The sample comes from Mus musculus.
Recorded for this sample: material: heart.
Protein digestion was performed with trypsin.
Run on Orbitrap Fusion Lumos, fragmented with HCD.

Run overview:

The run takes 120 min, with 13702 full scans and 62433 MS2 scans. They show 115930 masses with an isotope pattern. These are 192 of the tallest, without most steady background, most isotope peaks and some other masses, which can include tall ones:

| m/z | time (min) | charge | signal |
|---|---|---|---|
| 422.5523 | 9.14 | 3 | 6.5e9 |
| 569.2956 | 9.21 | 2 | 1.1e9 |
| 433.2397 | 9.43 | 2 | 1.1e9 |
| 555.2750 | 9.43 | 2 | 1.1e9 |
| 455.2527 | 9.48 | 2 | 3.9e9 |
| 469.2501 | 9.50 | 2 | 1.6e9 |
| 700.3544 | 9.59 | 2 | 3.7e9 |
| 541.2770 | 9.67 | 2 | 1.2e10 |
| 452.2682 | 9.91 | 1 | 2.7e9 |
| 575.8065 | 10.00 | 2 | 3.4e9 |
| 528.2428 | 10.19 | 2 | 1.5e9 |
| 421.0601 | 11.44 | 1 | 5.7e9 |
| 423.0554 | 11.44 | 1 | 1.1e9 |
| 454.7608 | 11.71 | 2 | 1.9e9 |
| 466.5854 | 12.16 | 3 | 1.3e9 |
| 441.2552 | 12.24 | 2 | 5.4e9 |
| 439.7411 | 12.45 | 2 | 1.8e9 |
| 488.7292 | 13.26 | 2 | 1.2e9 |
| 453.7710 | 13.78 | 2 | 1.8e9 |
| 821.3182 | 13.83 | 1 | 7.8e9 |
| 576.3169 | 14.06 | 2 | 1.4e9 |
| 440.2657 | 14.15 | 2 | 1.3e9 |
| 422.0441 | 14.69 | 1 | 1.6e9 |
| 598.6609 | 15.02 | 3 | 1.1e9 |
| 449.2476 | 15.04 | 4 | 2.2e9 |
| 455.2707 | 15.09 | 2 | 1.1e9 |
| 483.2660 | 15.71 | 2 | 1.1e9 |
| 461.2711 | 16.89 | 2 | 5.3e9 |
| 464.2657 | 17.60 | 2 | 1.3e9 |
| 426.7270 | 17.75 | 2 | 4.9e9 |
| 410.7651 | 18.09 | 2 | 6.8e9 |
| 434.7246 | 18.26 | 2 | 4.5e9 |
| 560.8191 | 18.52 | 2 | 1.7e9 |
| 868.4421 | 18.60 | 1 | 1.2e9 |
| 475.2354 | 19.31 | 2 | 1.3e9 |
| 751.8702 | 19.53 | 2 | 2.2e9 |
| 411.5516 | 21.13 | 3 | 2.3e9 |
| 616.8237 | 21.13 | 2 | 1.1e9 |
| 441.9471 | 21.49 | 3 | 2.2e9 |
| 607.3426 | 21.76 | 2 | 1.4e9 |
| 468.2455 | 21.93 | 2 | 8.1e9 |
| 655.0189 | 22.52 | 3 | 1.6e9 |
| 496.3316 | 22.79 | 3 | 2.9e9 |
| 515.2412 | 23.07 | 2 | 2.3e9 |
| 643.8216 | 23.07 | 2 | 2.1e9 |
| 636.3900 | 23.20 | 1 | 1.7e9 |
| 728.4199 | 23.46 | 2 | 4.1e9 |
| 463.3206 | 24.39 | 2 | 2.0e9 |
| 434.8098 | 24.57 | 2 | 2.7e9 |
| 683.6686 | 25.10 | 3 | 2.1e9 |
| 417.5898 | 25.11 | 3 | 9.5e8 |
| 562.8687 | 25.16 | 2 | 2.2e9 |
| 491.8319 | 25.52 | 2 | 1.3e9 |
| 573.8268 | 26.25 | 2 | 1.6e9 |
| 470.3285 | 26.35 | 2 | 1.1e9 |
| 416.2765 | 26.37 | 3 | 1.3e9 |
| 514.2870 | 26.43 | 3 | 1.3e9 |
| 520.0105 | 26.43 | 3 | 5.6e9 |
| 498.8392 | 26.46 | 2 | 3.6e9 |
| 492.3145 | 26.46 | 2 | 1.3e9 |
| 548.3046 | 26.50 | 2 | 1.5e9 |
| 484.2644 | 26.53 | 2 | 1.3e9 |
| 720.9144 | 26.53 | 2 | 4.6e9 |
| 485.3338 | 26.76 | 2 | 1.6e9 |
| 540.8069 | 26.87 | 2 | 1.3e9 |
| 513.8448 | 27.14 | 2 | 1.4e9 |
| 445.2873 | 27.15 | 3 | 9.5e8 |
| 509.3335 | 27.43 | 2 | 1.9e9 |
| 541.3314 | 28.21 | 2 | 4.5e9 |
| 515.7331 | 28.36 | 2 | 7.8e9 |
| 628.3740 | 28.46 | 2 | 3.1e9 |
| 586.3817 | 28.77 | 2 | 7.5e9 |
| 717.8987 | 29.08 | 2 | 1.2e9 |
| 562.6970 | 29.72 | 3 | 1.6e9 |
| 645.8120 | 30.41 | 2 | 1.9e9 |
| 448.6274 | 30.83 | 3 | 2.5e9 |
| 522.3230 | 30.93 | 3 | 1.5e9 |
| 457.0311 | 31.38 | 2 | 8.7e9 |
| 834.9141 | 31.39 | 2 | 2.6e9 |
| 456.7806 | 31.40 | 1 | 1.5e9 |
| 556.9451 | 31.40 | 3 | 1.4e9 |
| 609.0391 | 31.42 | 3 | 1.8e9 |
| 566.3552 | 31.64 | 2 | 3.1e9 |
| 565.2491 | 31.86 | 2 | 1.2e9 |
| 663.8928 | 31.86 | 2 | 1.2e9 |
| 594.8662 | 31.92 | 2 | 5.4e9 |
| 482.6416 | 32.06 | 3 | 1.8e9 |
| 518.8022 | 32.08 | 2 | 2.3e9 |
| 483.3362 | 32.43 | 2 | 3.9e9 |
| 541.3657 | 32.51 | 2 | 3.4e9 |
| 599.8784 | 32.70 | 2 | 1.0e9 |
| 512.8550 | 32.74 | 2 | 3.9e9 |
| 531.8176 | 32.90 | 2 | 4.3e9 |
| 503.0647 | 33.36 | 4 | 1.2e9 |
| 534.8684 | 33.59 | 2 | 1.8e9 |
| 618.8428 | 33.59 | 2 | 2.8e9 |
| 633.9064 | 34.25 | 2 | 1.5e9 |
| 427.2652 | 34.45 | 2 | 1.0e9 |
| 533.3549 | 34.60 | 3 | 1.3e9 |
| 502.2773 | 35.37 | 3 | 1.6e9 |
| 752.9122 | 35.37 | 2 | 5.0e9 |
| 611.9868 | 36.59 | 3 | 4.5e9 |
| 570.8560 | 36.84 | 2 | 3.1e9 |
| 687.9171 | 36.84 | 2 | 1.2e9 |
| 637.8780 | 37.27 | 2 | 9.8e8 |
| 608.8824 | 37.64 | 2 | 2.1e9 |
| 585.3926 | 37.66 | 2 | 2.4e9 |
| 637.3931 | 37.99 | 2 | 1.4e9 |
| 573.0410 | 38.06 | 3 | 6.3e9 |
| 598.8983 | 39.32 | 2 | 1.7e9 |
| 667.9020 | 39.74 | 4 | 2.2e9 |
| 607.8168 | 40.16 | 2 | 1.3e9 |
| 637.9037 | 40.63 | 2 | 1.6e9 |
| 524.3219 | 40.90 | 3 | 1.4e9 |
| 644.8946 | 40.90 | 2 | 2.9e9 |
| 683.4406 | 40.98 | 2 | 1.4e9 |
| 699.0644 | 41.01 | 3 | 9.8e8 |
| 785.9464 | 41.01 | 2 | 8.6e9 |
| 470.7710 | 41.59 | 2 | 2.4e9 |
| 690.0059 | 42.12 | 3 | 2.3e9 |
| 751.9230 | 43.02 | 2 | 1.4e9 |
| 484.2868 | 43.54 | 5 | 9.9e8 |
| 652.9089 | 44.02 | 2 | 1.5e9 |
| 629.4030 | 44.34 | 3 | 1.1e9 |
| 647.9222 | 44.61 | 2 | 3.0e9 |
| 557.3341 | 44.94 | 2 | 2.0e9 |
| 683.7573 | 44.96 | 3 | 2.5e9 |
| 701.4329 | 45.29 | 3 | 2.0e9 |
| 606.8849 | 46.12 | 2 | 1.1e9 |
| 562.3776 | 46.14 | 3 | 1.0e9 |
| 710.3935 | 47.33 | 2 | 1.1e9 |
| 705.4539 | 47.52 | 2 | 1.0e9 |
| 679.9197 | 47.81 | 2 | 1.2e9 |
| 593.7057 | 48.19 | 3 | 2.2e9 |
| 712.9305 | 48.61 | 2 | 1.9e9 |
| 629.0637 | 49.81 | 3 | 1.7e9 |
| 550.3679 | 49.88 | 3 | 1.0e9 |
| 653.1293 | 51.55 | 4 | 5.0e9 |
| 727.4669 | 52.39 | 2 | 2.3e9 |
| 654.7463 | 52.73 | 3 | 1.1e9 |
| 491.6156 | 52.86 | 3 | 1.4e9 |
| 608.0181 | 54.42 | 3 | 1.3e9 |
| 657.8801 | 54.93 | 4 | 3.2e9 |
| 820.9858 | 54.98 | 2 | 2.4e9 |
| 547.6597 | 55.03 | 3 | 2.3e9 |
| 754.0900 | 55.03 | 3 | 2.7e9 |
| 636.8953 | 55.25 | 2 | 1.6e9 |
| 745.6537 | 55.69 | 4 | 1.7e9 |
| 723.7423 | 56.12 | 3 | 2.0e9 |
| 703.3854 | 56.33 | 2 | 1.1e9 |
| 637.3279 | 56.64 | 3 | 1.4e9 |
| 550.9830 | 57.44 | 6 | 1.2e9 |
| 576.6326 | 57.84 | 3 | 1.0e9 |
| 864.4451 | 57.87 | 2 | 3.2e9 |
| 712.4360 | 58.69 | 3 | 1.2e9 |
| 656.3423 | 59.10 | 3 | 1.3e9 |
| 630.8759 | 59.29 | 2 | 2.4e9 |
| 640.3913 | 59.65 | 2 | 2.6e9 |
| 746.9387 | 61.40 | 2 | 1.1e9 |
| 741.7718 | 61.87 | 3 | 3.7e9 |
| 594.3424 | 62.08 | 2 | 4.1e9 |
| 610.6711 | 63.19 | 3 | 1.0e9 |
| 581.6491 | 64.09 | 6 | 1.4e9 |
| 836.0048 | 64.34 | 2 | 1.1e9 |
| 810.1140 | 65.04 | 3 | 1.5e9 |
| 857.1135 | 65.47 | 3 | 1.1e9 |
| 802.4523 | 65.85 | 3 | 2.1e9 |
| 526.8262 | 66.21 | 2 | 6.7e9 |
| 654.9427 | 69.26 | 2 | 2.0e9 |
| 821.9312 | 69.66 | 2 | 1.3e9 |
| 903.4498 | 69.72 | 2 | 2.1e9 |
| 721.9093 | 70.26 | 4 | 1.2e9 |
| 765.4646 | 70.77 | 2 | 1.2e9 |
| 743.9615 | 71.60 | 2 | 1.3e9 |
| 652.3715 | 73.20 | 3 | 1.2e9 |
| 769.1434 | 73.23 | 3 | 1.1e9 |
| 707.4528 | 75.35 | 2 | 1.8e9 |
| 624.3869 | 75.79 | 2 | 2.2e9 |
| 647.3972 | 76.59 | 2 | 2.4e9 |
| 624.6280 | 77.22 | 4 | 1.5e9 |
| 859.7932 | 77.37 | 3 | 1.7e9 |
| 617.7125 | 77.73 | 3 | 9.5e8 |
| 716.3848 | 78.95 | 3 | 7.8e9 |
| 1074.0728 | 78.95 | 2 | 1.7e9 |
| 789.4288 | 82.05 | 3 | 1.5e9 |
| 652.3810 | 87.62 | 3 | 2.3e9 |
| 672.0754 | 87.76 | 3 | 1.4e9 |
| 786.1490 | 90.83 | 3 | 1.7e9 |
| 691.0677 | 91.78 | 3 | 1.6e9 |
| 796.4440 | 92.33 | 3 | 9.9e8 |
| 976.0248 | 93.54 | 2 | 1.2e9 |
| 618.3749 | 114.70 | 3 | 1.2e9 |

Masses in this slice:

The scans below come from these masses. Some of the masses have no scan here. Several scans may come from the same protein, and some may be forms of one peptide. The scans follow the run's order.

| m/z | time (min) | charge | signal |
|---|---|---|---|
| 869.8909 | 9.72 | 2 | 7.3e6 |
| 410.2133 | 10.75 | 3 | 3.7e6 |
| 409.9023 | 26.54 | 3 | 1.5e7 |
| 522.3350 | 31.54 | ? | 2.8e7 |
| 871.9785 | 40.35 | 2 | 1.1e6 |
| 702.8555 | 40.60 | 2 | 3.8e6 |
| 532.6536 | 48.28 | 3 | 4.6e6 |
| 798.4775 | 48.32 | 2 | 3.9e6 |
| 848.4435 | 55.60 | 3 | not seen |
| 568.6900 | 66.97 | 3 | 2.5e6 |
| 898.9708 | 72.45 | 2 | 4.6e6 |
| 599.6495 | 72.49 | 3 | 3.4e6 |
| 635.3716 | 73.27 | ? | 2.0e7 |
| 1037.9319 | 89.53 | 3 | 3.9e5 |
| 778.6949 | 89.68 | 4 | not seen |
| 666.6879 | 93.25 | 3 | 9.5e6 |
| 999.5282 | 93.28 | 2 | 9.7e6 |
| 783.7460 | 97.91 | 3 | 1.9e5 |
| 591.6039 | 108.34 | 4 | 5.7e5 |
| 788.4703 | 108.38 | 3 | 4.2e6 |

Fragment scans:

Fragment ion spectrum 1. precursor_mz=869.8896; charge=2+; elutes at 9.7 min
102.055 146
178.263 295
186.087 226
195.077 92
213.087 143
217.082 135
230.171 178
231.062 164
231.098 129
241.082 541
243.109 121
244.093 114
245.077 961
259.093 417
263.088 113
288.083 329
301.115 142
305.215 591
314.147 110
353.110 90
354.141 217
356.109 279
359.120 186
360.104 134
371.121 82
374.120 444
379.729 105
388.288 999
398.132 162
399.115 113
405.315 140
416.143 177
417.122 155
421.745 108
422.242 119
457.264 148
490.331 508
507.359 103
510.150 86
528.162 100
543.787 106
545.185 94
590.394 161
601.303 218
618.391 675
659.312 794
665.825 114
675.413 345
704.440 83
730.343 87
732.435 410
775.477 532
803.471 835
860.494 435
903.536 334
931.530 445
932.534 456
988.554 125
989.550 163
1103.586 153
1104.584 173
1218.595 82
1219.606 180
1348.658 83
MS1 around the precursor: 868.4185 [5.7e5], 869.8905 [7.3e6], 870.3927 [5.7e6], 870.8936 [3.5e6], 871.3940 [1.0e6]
First choice: K(tmtpro)GQGGAGAGDDEEED (99%)
Protein: Small ribosomal subunit protein uS4 (Rps9, Q6ZWN5)
Fragment assignments:
102.055	imm E
186.087	int GQ
231.062	int DD
231.098	int EE-CO
241.082	int EE-H2O
243.109	int GQG
244.093	int AGD
245.077	y2-H2O+
259.093	int EE
263.088	y2+
288.083	int GDD
301.115	int GAGD
305.215	whole tag
314.147	int QGGA
359.120	int AGDD
360.104	int DDE
374.120	y3-H2O+
405.315	a1+
421.745	b7-H2O++
457.264	b8-H2O++
490.331	b2+
590.394	a3+
618.391	b3+
675.413	b4+
704.440	a5+
730.343	b13-NH3++
732.435	b5+
775.477	a6+
803.471	b6+
860.494	b7+
903.536	a8+
931.530	b8+
932.534	b8+ 13C
988.554	b9+
1103.586	b10+
1104.584	b10+ 13C
1218.595	b11+

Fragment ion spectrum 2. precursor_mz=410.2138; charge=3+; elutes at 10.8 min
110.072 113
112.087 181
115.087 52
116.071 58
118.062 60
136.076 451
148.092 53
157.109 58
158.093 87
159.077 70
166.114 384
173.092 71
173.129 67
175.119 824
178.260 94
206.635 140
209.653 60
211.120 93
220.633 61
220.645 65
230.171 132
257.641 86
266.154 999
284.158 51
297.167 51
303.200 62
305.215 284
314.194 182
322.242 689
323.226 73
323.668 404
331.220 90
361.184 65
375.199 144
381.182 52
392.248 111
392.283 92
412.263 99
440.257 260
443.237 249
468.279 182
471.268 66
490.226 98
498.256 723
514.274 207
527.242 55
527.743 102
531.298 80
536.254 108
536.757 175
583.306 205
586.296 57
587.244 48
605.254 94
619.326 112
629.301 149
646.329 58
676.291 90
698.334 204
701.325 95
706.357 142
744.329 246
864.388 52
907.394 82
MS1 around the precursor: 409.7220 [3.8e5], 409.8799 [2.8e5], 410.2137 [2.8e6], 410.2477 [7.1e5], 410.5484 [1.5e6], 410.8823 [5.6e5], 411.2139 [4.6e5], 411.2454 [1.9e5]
First choice: (tmtpro)-YDDAERR (99%)
Protein: Elongation factor 1-delta (Eef1d, P57776)
Fragment assignments:
112.087	imm R-NH3
136.076	imm Y
157.109	y1-H2O+
158.093	y1-NH3+
166.114	y2++
175.119	y1+
257.641	y4-NH3++
266.154	y4++
305.215	whole tag
314.194	y2-NH3+
323.668	y5++
331.220	y2+
381.182	y6++
443.237	y3-NH3+
468.279	b1+
514.274	y4-NH3+
531.298	y4+
583.306	b2+
629.301	y5-NH3+
646.329	y5+
698.334	b3+
744.329	y6-NH3+

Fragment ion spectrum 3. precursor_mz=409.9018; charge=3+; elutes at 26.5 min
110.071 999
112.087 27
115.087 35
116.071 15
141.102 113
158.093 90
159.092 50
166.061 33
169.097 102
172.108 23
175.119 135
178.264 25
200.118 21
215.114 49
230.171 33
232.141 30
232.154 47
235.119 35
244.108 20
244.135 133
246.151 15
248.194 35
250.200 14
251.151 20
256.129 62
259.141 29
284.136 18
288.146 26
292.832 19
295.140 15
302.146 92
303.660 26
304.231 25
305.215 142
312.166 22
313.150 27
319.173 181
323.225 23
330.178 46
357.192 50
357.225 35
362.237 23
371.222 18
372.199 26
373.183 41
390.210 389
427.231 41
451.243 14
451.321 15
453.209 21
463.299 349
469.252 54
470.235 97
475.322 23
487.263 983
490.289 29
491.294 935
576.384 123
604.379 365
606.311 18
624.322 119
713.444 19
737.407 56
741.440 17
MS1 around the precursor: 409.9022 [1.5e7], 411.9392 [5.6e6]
First choice: (tmtpro)-WIHPASGR (99%)
Protein: GTP:AMP phosphotransferase AK3, mitochondrial (Ak3, Q9WTP7)
Fragment assignments:
110.071	imm H
112.087	imm R-NH3
141.102	int PA-CO
158.093	y1-NH3+
159.092	imm W
169.097	int PA
175.119	y1+
215.114	y2-NH3+
232.141	y2+
235.119	int HP
244.135	y5++
251.151	int IH
256.129	int PAS
302.146	y3-NH3+
303.660	y6-H2O++
305.215	whole tag
313.150	int PASG
319.173	y3+
371.222	b3++
372.199	y4-H2O+
373.183	y4-NH3+
390.210	y4+
463.299	a1+
469.252	y5-H2O+
470.235	y5-NH3+
487.263	y5+
491.294	b1+
576.384	a2+
604.379	b2+
606.311	y6-H2O+
624.322	y6+
713.444	a3+
737.407	y7+
741.440	b3+

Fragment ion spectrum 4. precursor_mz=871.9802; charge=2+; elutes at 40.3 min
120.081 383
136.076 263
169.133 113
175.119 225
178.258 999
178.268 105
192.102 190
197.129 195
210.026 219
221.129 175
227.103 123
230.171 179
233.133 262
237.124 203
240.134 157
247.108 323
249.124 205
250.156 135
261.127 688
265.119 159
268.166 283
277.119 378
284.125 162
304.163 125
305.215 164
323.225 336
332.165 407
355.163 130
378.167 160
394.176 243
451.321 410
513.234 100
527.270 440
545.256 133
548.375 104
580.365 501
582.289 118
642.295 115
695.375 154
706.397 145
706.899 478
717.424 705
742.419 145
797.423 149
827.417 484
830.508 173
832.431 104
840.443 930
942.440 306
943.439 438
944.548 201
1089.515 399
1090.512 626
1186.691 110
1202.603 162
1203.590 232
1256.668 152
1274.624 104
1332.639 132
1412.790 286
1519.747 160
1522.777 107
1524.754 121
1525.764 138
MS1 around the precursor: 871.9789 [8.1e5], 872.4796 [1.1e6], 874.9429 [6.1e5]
First choice: M(ox)LAPEGALNIHEK(tmtpro) (99%)
Protein: Phosphatidylinositol transfer protein alpha isoform (Pitpna, P53810)
Fragment assignments:
197.129	b2-CH4SO+
233.133	a2+
261.127	b2+
268.166	b3-CH4SO+
284.125	int PEG
305.215	whole tag
332.165	b3+
355.163	int APEG
451.321	y1+
580.365	y2+
582.289	int PEGALN
706.397	y10++
717.424	y3+
830.508	y4+
944.548	y5+
1274.624	b12-H2O+

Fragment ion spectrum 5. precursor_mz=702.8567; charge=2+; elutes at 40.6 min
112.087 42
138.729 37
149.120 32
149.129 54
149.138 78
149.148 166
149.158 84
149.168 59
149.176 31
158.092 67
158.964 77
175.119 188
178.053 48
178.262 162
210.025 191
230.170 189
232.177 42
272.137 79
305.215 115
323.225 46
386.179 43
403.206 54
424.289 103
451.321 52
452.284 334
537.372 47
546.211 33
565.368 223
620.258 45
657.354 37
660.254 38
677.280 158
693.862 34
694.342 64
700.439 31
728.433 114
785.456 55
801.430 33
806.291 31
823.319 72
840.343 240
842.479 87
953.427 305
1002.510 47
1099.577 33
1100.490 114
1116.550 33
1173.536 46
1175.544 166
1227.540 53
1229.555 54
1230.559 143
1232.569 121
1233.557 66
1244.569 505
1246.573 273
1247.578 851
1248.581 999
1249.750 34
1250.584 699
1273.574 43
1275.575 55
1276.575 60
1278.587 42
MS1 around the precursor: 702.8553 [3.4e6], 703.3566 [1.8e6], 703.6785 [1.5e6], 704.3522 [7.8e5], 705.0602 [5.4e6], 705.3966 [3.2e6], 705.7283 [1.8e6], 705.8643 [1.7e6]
First choice: (tmtpro)-FIYGGC(cam)GGNR (99%)
Protein: Amyloid beta precursor like protein 2 (Cdebp, Q61482)
Fragment assignments:
112.087	imm R-NH3
158.092	y1-NH3+
175.119	y1+
272.137	y2-NH3+
305.215	whole tag
386.179	y4-NH3+
403.206	y4+
424.289	a1+
452.284	b1+
537.372	a2+
546.211	y5-NH3+
565.368	b2+
620.258	y6+
660.254	y7-NH3+
677.280	y7+
694.342	precursor-NH3++
700.439	a3+
728.433	b3+
785.456	b4+
823.319	y8-NH3+
840.343	y8+
842.479	b5+
953.427	y9+
1002.510	b6+
1116.550	b8+

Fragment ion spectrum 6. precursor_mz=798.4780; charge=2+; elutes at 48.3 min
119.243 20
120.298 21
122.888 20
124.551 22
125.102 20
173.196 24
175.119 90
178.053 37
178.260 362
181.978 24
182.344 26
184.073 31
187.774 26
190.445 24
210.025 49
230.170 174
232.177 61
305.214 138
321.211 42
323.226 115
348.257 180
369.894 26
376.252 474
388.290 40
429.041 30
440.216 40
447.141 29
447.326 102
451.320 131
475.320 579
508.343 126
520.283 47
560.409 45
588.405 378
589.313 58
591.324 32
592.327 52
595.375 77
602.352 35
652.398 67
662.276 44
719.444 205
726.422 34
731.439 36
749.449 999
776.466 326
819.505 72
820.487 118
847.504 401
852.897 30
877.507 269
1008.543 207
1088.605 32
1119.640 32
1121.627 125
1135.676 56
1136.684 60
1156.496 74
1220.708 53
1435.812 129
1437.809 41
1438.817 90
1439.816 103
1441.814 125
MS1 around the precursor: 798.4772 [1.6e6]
First choice: (tmtpro)-AVIMGAPGSGK(tmtpro) (99%)
Protein: GTP:AMP phosphotransferase AK3, mitochondrial (Ak3, Q9WTP7)
Fragment assignments:
305.214	whole tag
348.257	a1+
376.252	b1+
447.326	a2+
451.320	y1+
475.320	b2+
508.343	y2+
560.409	a3+
588.405	b3+
595.375	y3+
652.398	y4+
719.444	b4+
731.439	y5-H2O+
749.449	y5+
776.466	b5+
819.505	a6+
820.487	y6+
847.504	b6+
877.507	y7+
1008.543	y8+
1088.605	b9+
1121.627	y9+
1220.708	y10+

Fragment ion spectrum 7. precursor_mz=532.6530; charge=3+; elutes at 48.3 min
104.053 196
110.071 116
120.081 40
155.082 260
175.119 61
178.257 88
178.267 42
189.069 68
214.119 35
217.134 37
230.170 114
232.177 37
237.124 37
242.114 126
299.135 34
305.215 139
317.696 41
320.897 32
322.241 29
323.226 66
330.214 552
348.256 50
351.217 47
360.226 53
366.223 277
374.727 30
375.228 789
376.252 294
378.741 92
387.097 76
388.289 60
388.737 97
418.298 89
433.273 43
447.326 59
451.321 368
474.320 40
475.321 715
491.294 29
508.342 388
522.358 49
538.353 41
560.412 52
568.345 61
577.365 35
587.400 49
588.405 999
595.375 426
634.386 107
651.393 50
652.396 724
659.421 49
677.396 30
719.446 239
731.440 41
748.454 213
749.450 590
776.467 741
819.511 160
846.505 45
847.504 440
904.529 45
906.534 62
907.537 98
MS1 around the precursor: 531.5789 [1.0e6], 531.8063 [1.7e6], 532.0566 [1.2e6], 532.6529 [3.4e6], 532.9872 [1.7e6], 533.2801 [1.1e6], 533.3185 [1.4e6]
Same neutral mass as scan 6, in a different charge state and at about the same time. Recurring here: scan 6's b4+, b5+, b6+, y1+, y2+, y3+, y4+ and y5+.
First choice: (tmtpro)-AVIMGAPGSGK(tmtpro) (99%)
Protein: GTP:AMP phosphotransferase AK3, mitochondrial (Ak3, Q9WTP7)
Fragment assignments:
104.053	imm M
155.082	int PG
189.069	int MG
242.114	int PGS
299.135	int PGSG
305.215	whole tag
317.696	y4-H2O++
348.256	a1+
366.223	y5-H2O++
375.228	y5++
376.252	b1+
447.326	a2+
451.321	y1+
475.321	b2+
508.342	y2+
560.412	a3+
577.365	y3-H2O+
588.405	b3+
595.375	y3+
634.386	y4-H2O+
652.396	y4+
719.446	b4+
731.440	y5-H2O+
749.450	y5+
776.467	b5+
819.511	a6+
847.504	b6+

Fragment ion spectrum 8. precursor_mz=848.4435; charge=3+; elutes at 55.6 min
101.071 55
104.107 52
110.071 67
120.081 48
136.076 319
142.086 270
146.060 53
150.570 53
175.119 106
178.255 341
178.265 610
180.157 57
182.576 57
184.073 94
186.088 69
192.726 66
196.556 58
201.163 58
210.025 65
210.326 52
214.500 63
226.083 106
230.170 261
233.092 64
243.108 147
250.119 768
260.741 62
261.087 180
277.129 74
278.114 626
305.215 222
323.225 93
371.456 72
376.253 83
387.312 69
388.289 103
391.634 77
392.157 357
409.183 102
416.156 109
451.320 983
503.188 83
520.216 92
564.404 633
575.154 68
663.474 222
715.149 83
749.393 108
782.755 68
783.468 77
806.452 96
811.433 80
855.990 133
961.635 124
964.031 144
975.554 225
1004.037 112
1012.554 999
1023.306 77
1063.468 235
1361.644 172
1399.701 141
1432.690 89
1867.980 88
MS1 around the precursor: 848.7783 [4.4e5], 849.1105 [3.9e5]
First choice: NYNQPSEVTDRYDLGQVIK(tmtpro) (99%)
Protein: CaM kinase-like vesicle-associated protein (Camkv, Q3UHL1)
Fragment assignments:
101.071	imm Q
136.076	imm Y
186.088	int GQ
243.108	int NQ
250.119	a2+
261.087	b2-NH3+
278.114	b2+
305.215	whole tag
392.157	b3+
451.320	y1+
503.188	b4-NH3+
520.216	b4+
564.404	y2+
663.474	y3+
806.452	y11++
855.990	y12++
961.635	y6+
964.031	y14++
1004.037	y15-NH3++
1012.554	y15++

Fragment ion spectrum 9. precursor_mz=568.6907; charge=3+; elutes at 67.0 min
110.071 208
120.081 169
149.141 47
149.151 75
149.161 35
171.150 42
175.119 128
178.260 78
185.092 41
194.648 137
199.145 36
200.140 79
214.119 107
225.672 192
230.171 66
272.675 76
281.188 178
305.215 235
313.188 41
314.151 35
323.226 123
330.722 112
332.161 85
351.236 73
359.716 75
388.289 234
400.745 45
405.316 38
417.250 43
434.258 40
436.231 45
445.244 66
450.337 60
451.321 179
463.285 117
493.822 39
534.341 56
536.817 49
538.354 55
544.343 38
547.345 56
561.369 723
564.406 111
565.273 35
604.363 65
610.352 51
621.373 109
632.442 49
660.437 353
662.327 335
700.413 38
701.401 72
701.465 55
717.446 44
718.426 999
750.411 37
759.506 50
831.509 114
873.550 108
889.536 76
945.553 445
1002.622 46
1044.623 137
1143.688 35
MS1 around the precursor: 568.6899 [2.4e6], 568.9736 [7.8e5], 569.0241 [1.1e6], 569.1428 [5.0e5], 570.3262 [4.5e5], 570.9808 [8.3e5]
First choice: K(tmtpro)QVVNIPSFIVR (95%)
Protein: Small ribosomal subunit protein uS4 (Rps9, Q6ZWN5)
Fragment assignments:
120.081	imm F
171.150	int VV-CO
175.119	y1+
185.092	int PS
199.145	int VV
214.119	int VN
272.675	b2-NH3++
281.188	b2++
305.215	whole tag
313.188	int VVN
314.151	int PSF-H2O
330.722	b3++
332.161	int PSF
359.716	y6++
405.316	a1+
445.244	int IPSF
493.822	b6++
534.341	y4+
544.343	b2-NH3+
561.369	b2+
621.373	y5+
632.442	a3+
660.437	b3+
700.413	y6-H2O+
701.401	y6-NH3+
718.426	y6+
759.506	b4+
831.509	y7+
873.550	b5+
945.553	y8+
1044.623	y9+
1143.688	y10+

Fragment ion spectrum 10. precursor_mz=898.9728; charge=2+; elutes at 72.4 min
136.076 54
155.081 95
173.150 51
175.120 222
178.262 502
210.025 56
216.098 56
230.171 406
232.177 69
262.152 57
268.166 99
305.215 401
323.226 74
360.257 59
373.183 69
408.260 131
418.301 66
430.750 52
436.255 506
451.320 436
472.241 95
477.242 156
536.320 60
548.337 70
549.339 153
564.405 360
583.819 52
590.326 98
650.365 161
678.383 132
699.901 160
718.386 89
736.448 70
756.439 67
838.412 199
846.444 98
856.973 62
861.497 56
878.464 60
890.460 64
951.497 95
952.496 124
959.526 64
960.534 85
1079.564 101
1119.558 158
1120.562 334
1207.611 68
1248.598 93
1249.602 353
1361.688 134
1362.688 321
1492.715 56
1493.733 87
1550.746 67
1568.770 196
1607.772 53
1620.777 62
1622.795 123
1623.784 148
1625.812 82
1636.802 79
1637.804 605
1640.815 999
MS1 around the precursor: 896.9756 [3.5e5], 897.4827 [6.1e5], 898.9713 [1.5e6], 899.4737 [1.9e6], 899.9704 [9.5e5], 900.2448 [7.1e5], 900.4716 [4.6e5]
First choice: (tmtpro)-MIEC(cam)IQQLSQSR (99%)
Protein: Deoxynucleoside triphosphate triphosphohydrolase SAMHD1 (Samhd1, Q60710)
Fragment assignments:
175.120	y1+
262.152	y2+
305.215	whole tag
373.183	y3-NH3+
408.260	a1+
436.255	b1+
477.242	y4+
549.339	b2+
590.326	y5+
678.383	b3+
718.386	y6+
838.412	b4+
846.444	y7+
890.460	precursor-NH3++
951.497	b5+
959.526	y8+
1079.564	b6+
1119.558	y9+
1207.611	b7+
1248.598	y10+
1361.688	y11+

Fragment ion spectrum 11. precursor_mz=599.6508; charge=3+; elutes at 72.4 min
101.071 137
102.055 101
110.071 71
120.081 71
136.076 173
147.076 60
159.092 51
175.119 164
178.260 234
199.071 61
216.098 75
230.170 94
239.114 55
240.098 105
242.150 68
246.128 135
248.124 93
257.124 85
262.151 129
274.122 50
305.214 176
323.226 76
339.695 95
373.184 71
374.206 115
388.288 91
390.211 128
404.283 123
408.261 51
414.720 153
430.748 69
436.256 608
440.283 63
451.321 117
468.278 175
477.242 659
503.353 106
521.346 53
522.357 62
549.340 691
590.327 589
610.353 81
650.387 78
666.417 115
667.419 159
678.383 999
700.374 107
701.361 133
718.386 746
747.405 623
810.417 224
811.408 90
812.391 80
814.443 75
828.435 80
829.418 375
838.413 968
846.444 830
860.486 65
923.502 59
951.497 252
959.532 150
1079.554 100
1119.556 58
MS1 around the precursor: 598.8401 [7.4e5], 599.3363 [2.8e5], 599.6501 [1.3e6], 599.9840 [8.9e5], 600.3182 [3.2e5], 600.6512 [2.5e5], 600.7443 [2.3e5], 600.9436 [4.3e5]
Same neutral mass as scan 10, in a different charge state and at about the same time. Shared peaks include that scan's y1+, y2+, y4+, y5+, y6+, y7+, y8+ and y9+.
First choice: (tmtpro)-MIEC(cam)IQQLSQSR (99%)
Protein: Deoxynucleoside triphosphate triphosphohydrolase SAMHD1 (Samhd1, Q60710)
Fragment assignments:
101.071	imm Q
102.055	imm E
175.119	y1+
216.098	int SQ
242.150	int IQ
246.128	int C(cam)I-CO
257.124	int QQ
262.151	y2+
274.122	int C(cam)I
305.214	whole tag
373.184	y3-NH3+
390.211	y3+
408.261	a1+
414.720	y7-H2O++
436.256	b1+
477.242	y4+
521.346	a2+
549.340	b2+
590.327	y5+
650.387	a3+
678.383	b3+
700.374	y6-H2O+
701.361	y6-NH3+
718.386	y6+
810.417	a4+
828.435	y7-H2O+
829.418	y7-NH3+
838.413	b4+
846.444	y7+
923.502	a5+
951.497	b5+
959.532	y8+
1079.554	b6+
1119.556	y9+

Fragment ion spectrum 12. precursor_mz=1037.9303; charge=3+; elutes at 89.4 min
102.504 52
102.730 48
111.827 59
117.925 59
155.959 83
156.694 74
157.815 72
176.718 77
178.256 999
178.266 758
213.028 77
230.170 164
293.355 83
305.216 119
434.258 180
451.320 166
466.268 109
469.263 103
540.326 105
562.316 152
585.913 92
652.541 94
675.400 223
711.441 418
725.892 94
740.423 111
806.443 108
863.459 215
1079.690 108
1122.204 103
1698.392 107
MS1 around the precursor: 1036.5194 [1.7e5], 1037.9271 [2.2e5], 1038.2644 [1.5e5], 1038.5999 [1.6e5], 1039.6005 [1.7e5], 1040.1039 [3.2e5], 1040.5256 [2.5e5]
First choice: (tmtpro)-EQIMGPPITPVK(tmtpro)DSLWPYK(tmtpro) (90%)
Protein: Deoxynucleoside triphosphate triphosphohydrolase SAMHD1 (Samhd1, Q60710)
Fragment assignments:
305.216	whole tag
434.258	b1+
451.320	y1+
562.316	b2+
675.400	b3+
711.441	y3+
806.443	b4+
863.459	b5+

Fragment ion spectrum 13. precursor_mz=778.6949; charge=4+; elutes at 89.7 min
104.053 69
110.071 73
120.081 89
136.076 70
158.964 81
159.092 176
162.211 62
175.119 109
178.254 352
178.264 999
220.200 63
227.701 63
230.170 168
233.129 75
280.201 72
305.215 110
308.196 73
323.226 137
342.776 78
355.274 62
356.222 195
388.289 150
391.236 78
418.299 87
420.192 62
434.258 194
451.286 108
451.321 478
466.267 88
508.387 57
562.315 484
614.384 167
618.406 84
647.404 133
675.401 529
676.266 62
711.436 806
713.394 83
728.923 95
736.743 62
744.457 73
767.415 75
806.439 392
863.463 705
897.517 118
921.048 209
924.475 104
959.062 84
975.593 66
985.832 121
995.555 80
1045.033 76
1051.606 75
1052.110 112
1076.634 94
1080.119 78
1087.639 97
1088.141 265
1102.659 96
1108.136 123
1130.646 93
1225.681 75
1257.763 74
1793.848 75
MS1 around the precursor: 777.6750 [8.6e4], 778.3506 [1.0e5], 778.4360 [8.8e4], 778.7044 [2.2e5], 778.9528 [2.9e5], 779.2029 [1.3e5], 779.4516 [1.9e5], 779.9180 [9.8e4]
The same neutral mass as scan 12, in a different charge state and at about the same time. The peaks in common include scan 12's b1+, b2+, b3+, b4+, b5+, y1+ and y3+.
First choice: (tmtpro)-EQIMGPPITPVK(tmtpro)DSLWPYK(tmtpro) (90%)
Protein: Deoxynucleoside triphosphate triphosphohydrolase SAMHD1 (Samhd1, Q60710)
Fragment assignments:
104.053	imm M
136.076	imm Y
159.092	imm W
305.215	whole tag
308.196	int PPI
356.222	y3++
434.258	b1+
451.321	y1+
562.315	b2+
614.384	y2+
647.404	a3+
675.401	b3+
711.436	y3+
744.457	int PVK(tmtpro)D
806.439	b4+
863.463	b5+
897.517	y4+
921.048	y10++
1076.634	y13++
1108.136	b15++

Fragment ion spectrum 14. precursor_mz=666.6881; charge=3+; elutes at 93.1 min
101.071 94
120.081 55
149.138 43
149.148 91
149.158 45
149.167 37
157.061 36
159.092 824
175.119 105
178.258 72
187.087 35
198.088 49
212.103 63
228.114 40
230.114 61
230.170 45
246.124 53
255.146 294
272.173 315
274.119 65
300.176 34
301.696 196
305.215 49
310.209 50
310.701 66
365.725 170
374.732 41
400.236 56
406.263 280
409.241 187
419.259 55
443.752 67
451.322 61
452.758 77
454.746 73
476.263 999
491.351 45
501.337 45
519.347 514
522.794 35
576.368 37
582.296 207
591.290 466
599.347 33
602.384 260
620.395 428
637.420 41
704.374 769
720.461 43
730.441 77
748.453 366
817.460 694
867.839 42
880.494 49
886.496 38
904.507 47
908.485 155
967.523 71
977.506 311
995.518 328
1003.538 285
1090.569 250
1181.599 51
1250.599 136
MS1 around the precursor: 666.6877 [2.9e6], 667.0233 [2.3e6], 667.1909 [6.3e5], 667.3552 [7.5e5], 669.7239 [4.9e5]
First choice: (tmtpro)-TLTQC(cam)SWLLDGFPR (99%)
Protein: GTP:AMP phosphotransferase AK3, mitochondrial (Ak3, Q9WTP7)
Fragment assignments:
101.071	imm Q
120.081	imm F
159.092	imm W
175.119	y1+
212.103	int TQ-H2O
230.114	int TQ
246.124	int SW-CO
255.146	y2-NH3+
272.173	y2+
274.119	int SW
305.215	whole tag
406.263	b1+
476.263	y4+
491.351	a2+
501.337	b2-H2O+
519.347	b2+
591.290	y5+
602.384	b3-H2O+
620.395	b3+
704.374	y6+
720.461	a4+
730.441	b4-H2O+
748.453	b4+
817.460	y7+
880.494	a5+
908.485	b5+
967.523	a6+
977.506	b6-H2O+
995.518	b6+
1003.538	y8+
1090.569	y9+
1181.599	b7+
1250.599	y10+

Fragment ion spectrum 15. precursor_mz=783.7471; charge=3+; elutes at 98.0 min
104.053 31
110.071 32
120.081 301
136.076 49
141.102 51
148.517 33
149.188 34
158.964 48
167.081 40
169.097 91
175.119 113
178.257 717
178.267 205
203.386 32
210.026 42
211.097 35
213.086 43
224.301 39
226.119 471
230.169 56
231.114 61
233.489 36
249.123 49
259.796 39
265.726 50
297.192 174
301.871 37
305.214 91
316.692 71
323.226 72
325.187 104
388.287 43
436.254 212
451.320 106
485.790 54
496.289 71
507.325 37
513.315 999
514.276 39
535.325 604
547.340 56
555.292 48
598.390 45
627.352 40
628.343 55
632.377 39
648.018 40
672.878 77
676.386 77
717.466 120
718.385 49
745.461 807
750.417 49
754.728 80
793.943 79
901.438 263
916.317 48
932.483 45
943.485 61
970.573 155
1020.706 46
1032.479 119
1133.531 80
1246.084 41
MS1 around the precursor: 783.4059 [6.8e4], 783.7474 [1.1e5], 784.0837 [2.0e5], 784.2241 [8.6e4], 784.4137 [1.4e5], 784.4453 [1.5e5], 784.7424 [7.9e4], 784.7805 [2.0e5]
First choice: (tmtpro)-MVPIPAGVFTMGTDDPQIR (99%)
Protein: Formylglycine-generating enzyme (Sumf1, Q8R0F3)
Fragment assignments:
104.053	imm M
120.081	imm F
141.102	int PA-CO
169.097	int PA
175.119	y1+
213.086	int DP
226.119	int PQ
231.114	int FT-H2O
249.123	int FT
305.214	whole tag
325.187	int PAGV
436.254	b1+
496.289	y4-NH3+
507.325	a2+
513.315	y4+
535.325	b2+
628.343	y5+
632.377	b3+
717.466	a4+
745.461	b4+
901.438	y8+
970.573	b7+
1032.479	y9+
1133.531	y10+

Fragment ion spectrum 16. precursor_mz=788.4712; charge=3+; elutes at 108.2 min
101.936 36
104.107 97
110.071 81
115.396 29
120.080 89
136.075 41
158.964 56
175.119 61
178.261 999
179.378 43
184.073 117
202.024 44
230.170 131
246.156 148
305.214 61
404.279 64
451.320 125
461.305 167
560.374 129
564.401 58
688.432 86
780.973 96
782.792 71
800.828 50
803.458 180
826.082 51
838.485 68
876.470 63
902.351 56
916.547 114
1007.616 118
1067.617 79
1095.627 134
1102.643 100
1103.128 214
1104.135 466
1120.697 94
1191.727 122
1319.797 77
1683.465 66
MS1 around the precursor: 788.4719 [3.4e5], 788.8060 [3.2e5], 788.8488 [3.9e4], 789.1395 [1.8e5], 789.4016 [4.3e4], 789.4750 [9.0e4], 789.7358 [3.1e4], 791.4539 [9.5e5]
First choice: (tmtpro)-GVVQDLQQAISK(tmtpro)LEAR (99%)
Protein: Elongation factor 1-delta (Eef1d, P57776)
Fragment assignments:
175.119	y1+
246.156	y2+
305.214	whole tag
461.305	b2+
560.374	b3+
688.432	b4+
780.973	y11++
782.792	precursor-NH3+++
803.458	b5+
838.485	y12++
916.547	b6+
1007.616	y6+
1120.697	y7+
1319.797	y9+

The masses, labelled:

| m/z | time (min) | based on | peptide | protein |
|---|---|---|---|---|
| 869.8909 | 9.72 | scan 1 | K(tmtpro)GQGGAGAGDDEEED | Rps9 |
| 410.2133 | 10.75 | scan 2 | (tmtpro)-YDDAERR | Eef1d |
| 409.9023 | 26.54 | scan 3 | (tmtpro)-WIHPASGR | Ak3 |
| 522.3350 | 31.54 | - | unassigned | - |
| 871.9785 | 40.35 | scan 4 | M(ox)LAPEGALNIHEK(tmtpro) | Pitpna |
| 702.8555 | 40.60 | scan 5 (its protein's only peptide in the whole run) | (tmtpro)-FIYGGC(cam)GGNR | Cdebp (rests on one peptide) |
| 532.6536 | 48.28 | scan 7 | (tmtpro)-AVIMGAPGSGK(tmtpro) | Ak3 |
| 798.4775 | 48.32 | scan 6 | (tmtpro)-AVIMGAPGSGK(tmtpro) | Ak3 |
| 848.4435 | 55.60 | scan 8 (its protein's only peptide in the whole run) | NYNQPSEVTDRYDLGQVIK(tmtpro) | Camkv (rests on one peptide) |
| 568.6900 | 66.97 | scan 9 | K(tmtpro)QVVNIPSFIVR | Rps9 |
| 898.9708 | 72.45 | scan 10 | (tmtpro)-MIEC(cam)IQQLSQSR | Samhd1 |
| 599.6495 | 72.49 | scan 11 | (tmtpro)-MIEC(cam)IQQLSQSR | Samhd1 |
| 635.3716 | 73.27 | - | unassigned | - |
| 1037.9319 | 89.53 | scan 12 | (tmtpro)-EQIMGPPITPVK(tmtpro)DSLWPYK(tmtpro) | Samhd1 |
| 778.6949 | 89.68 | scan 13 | (tmtpro)-EQIMGPPITPVK(tmtpro)DSLWPYK(tmtpro) | Samhd1 |
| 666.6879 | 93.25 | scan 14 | (tmtpro)-TLTQC(cam)SWLLDGFPR | Ak3 |
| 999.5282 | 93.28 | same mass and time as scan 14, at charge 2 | (tmtpro)-TLTQC(cam)SWLLDGFPR | Ak3 |
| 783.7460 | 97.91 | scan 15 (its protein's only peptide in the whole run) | (tmtpro)-MVPIPAGVFTMGTDDPQIR | Sumf1 (rests on one peptide) |
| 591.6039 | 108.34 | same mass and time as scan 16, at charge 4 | (tmtpro)-GVVQDLQQAISK(tmtpro)LEAR | Eef1d |
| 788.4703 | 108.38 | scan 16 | (tmtpro)-GVVQDLQQAISK(tmtpro)LEAR | Eef1d |

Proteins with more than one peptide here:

- Scans 1 and 9: 2 peptides of Small ribosomal subunit protein uS4 (Rps9, Q6ZWN5). These scans cover residues 139-150 and 180-194 of its 194 residues.
- Scans 2 and 16: 2 peptides of Elongation factor 1-delta (Eef1d, P57776). These scans cover residues 18-24 and 96-111 of its 281 residues.
- Scans 3, 6, 7 and 14: 3 peptides of GTP:AMP phosphotransferase AK3, mitochondrial (Ak3, Q9WTP7). These scans cover residues 10-20, 81-94 and 129-136 of its 227 residues.
- Scans 10, 11, 12 and 13: 2 peptides of Deoxynucleoside triphosphate triphosphohydrolase SAMHD1 (Samhd1, Q60710). These scans cover residues 132-143 and 302-320 of its 658 residues.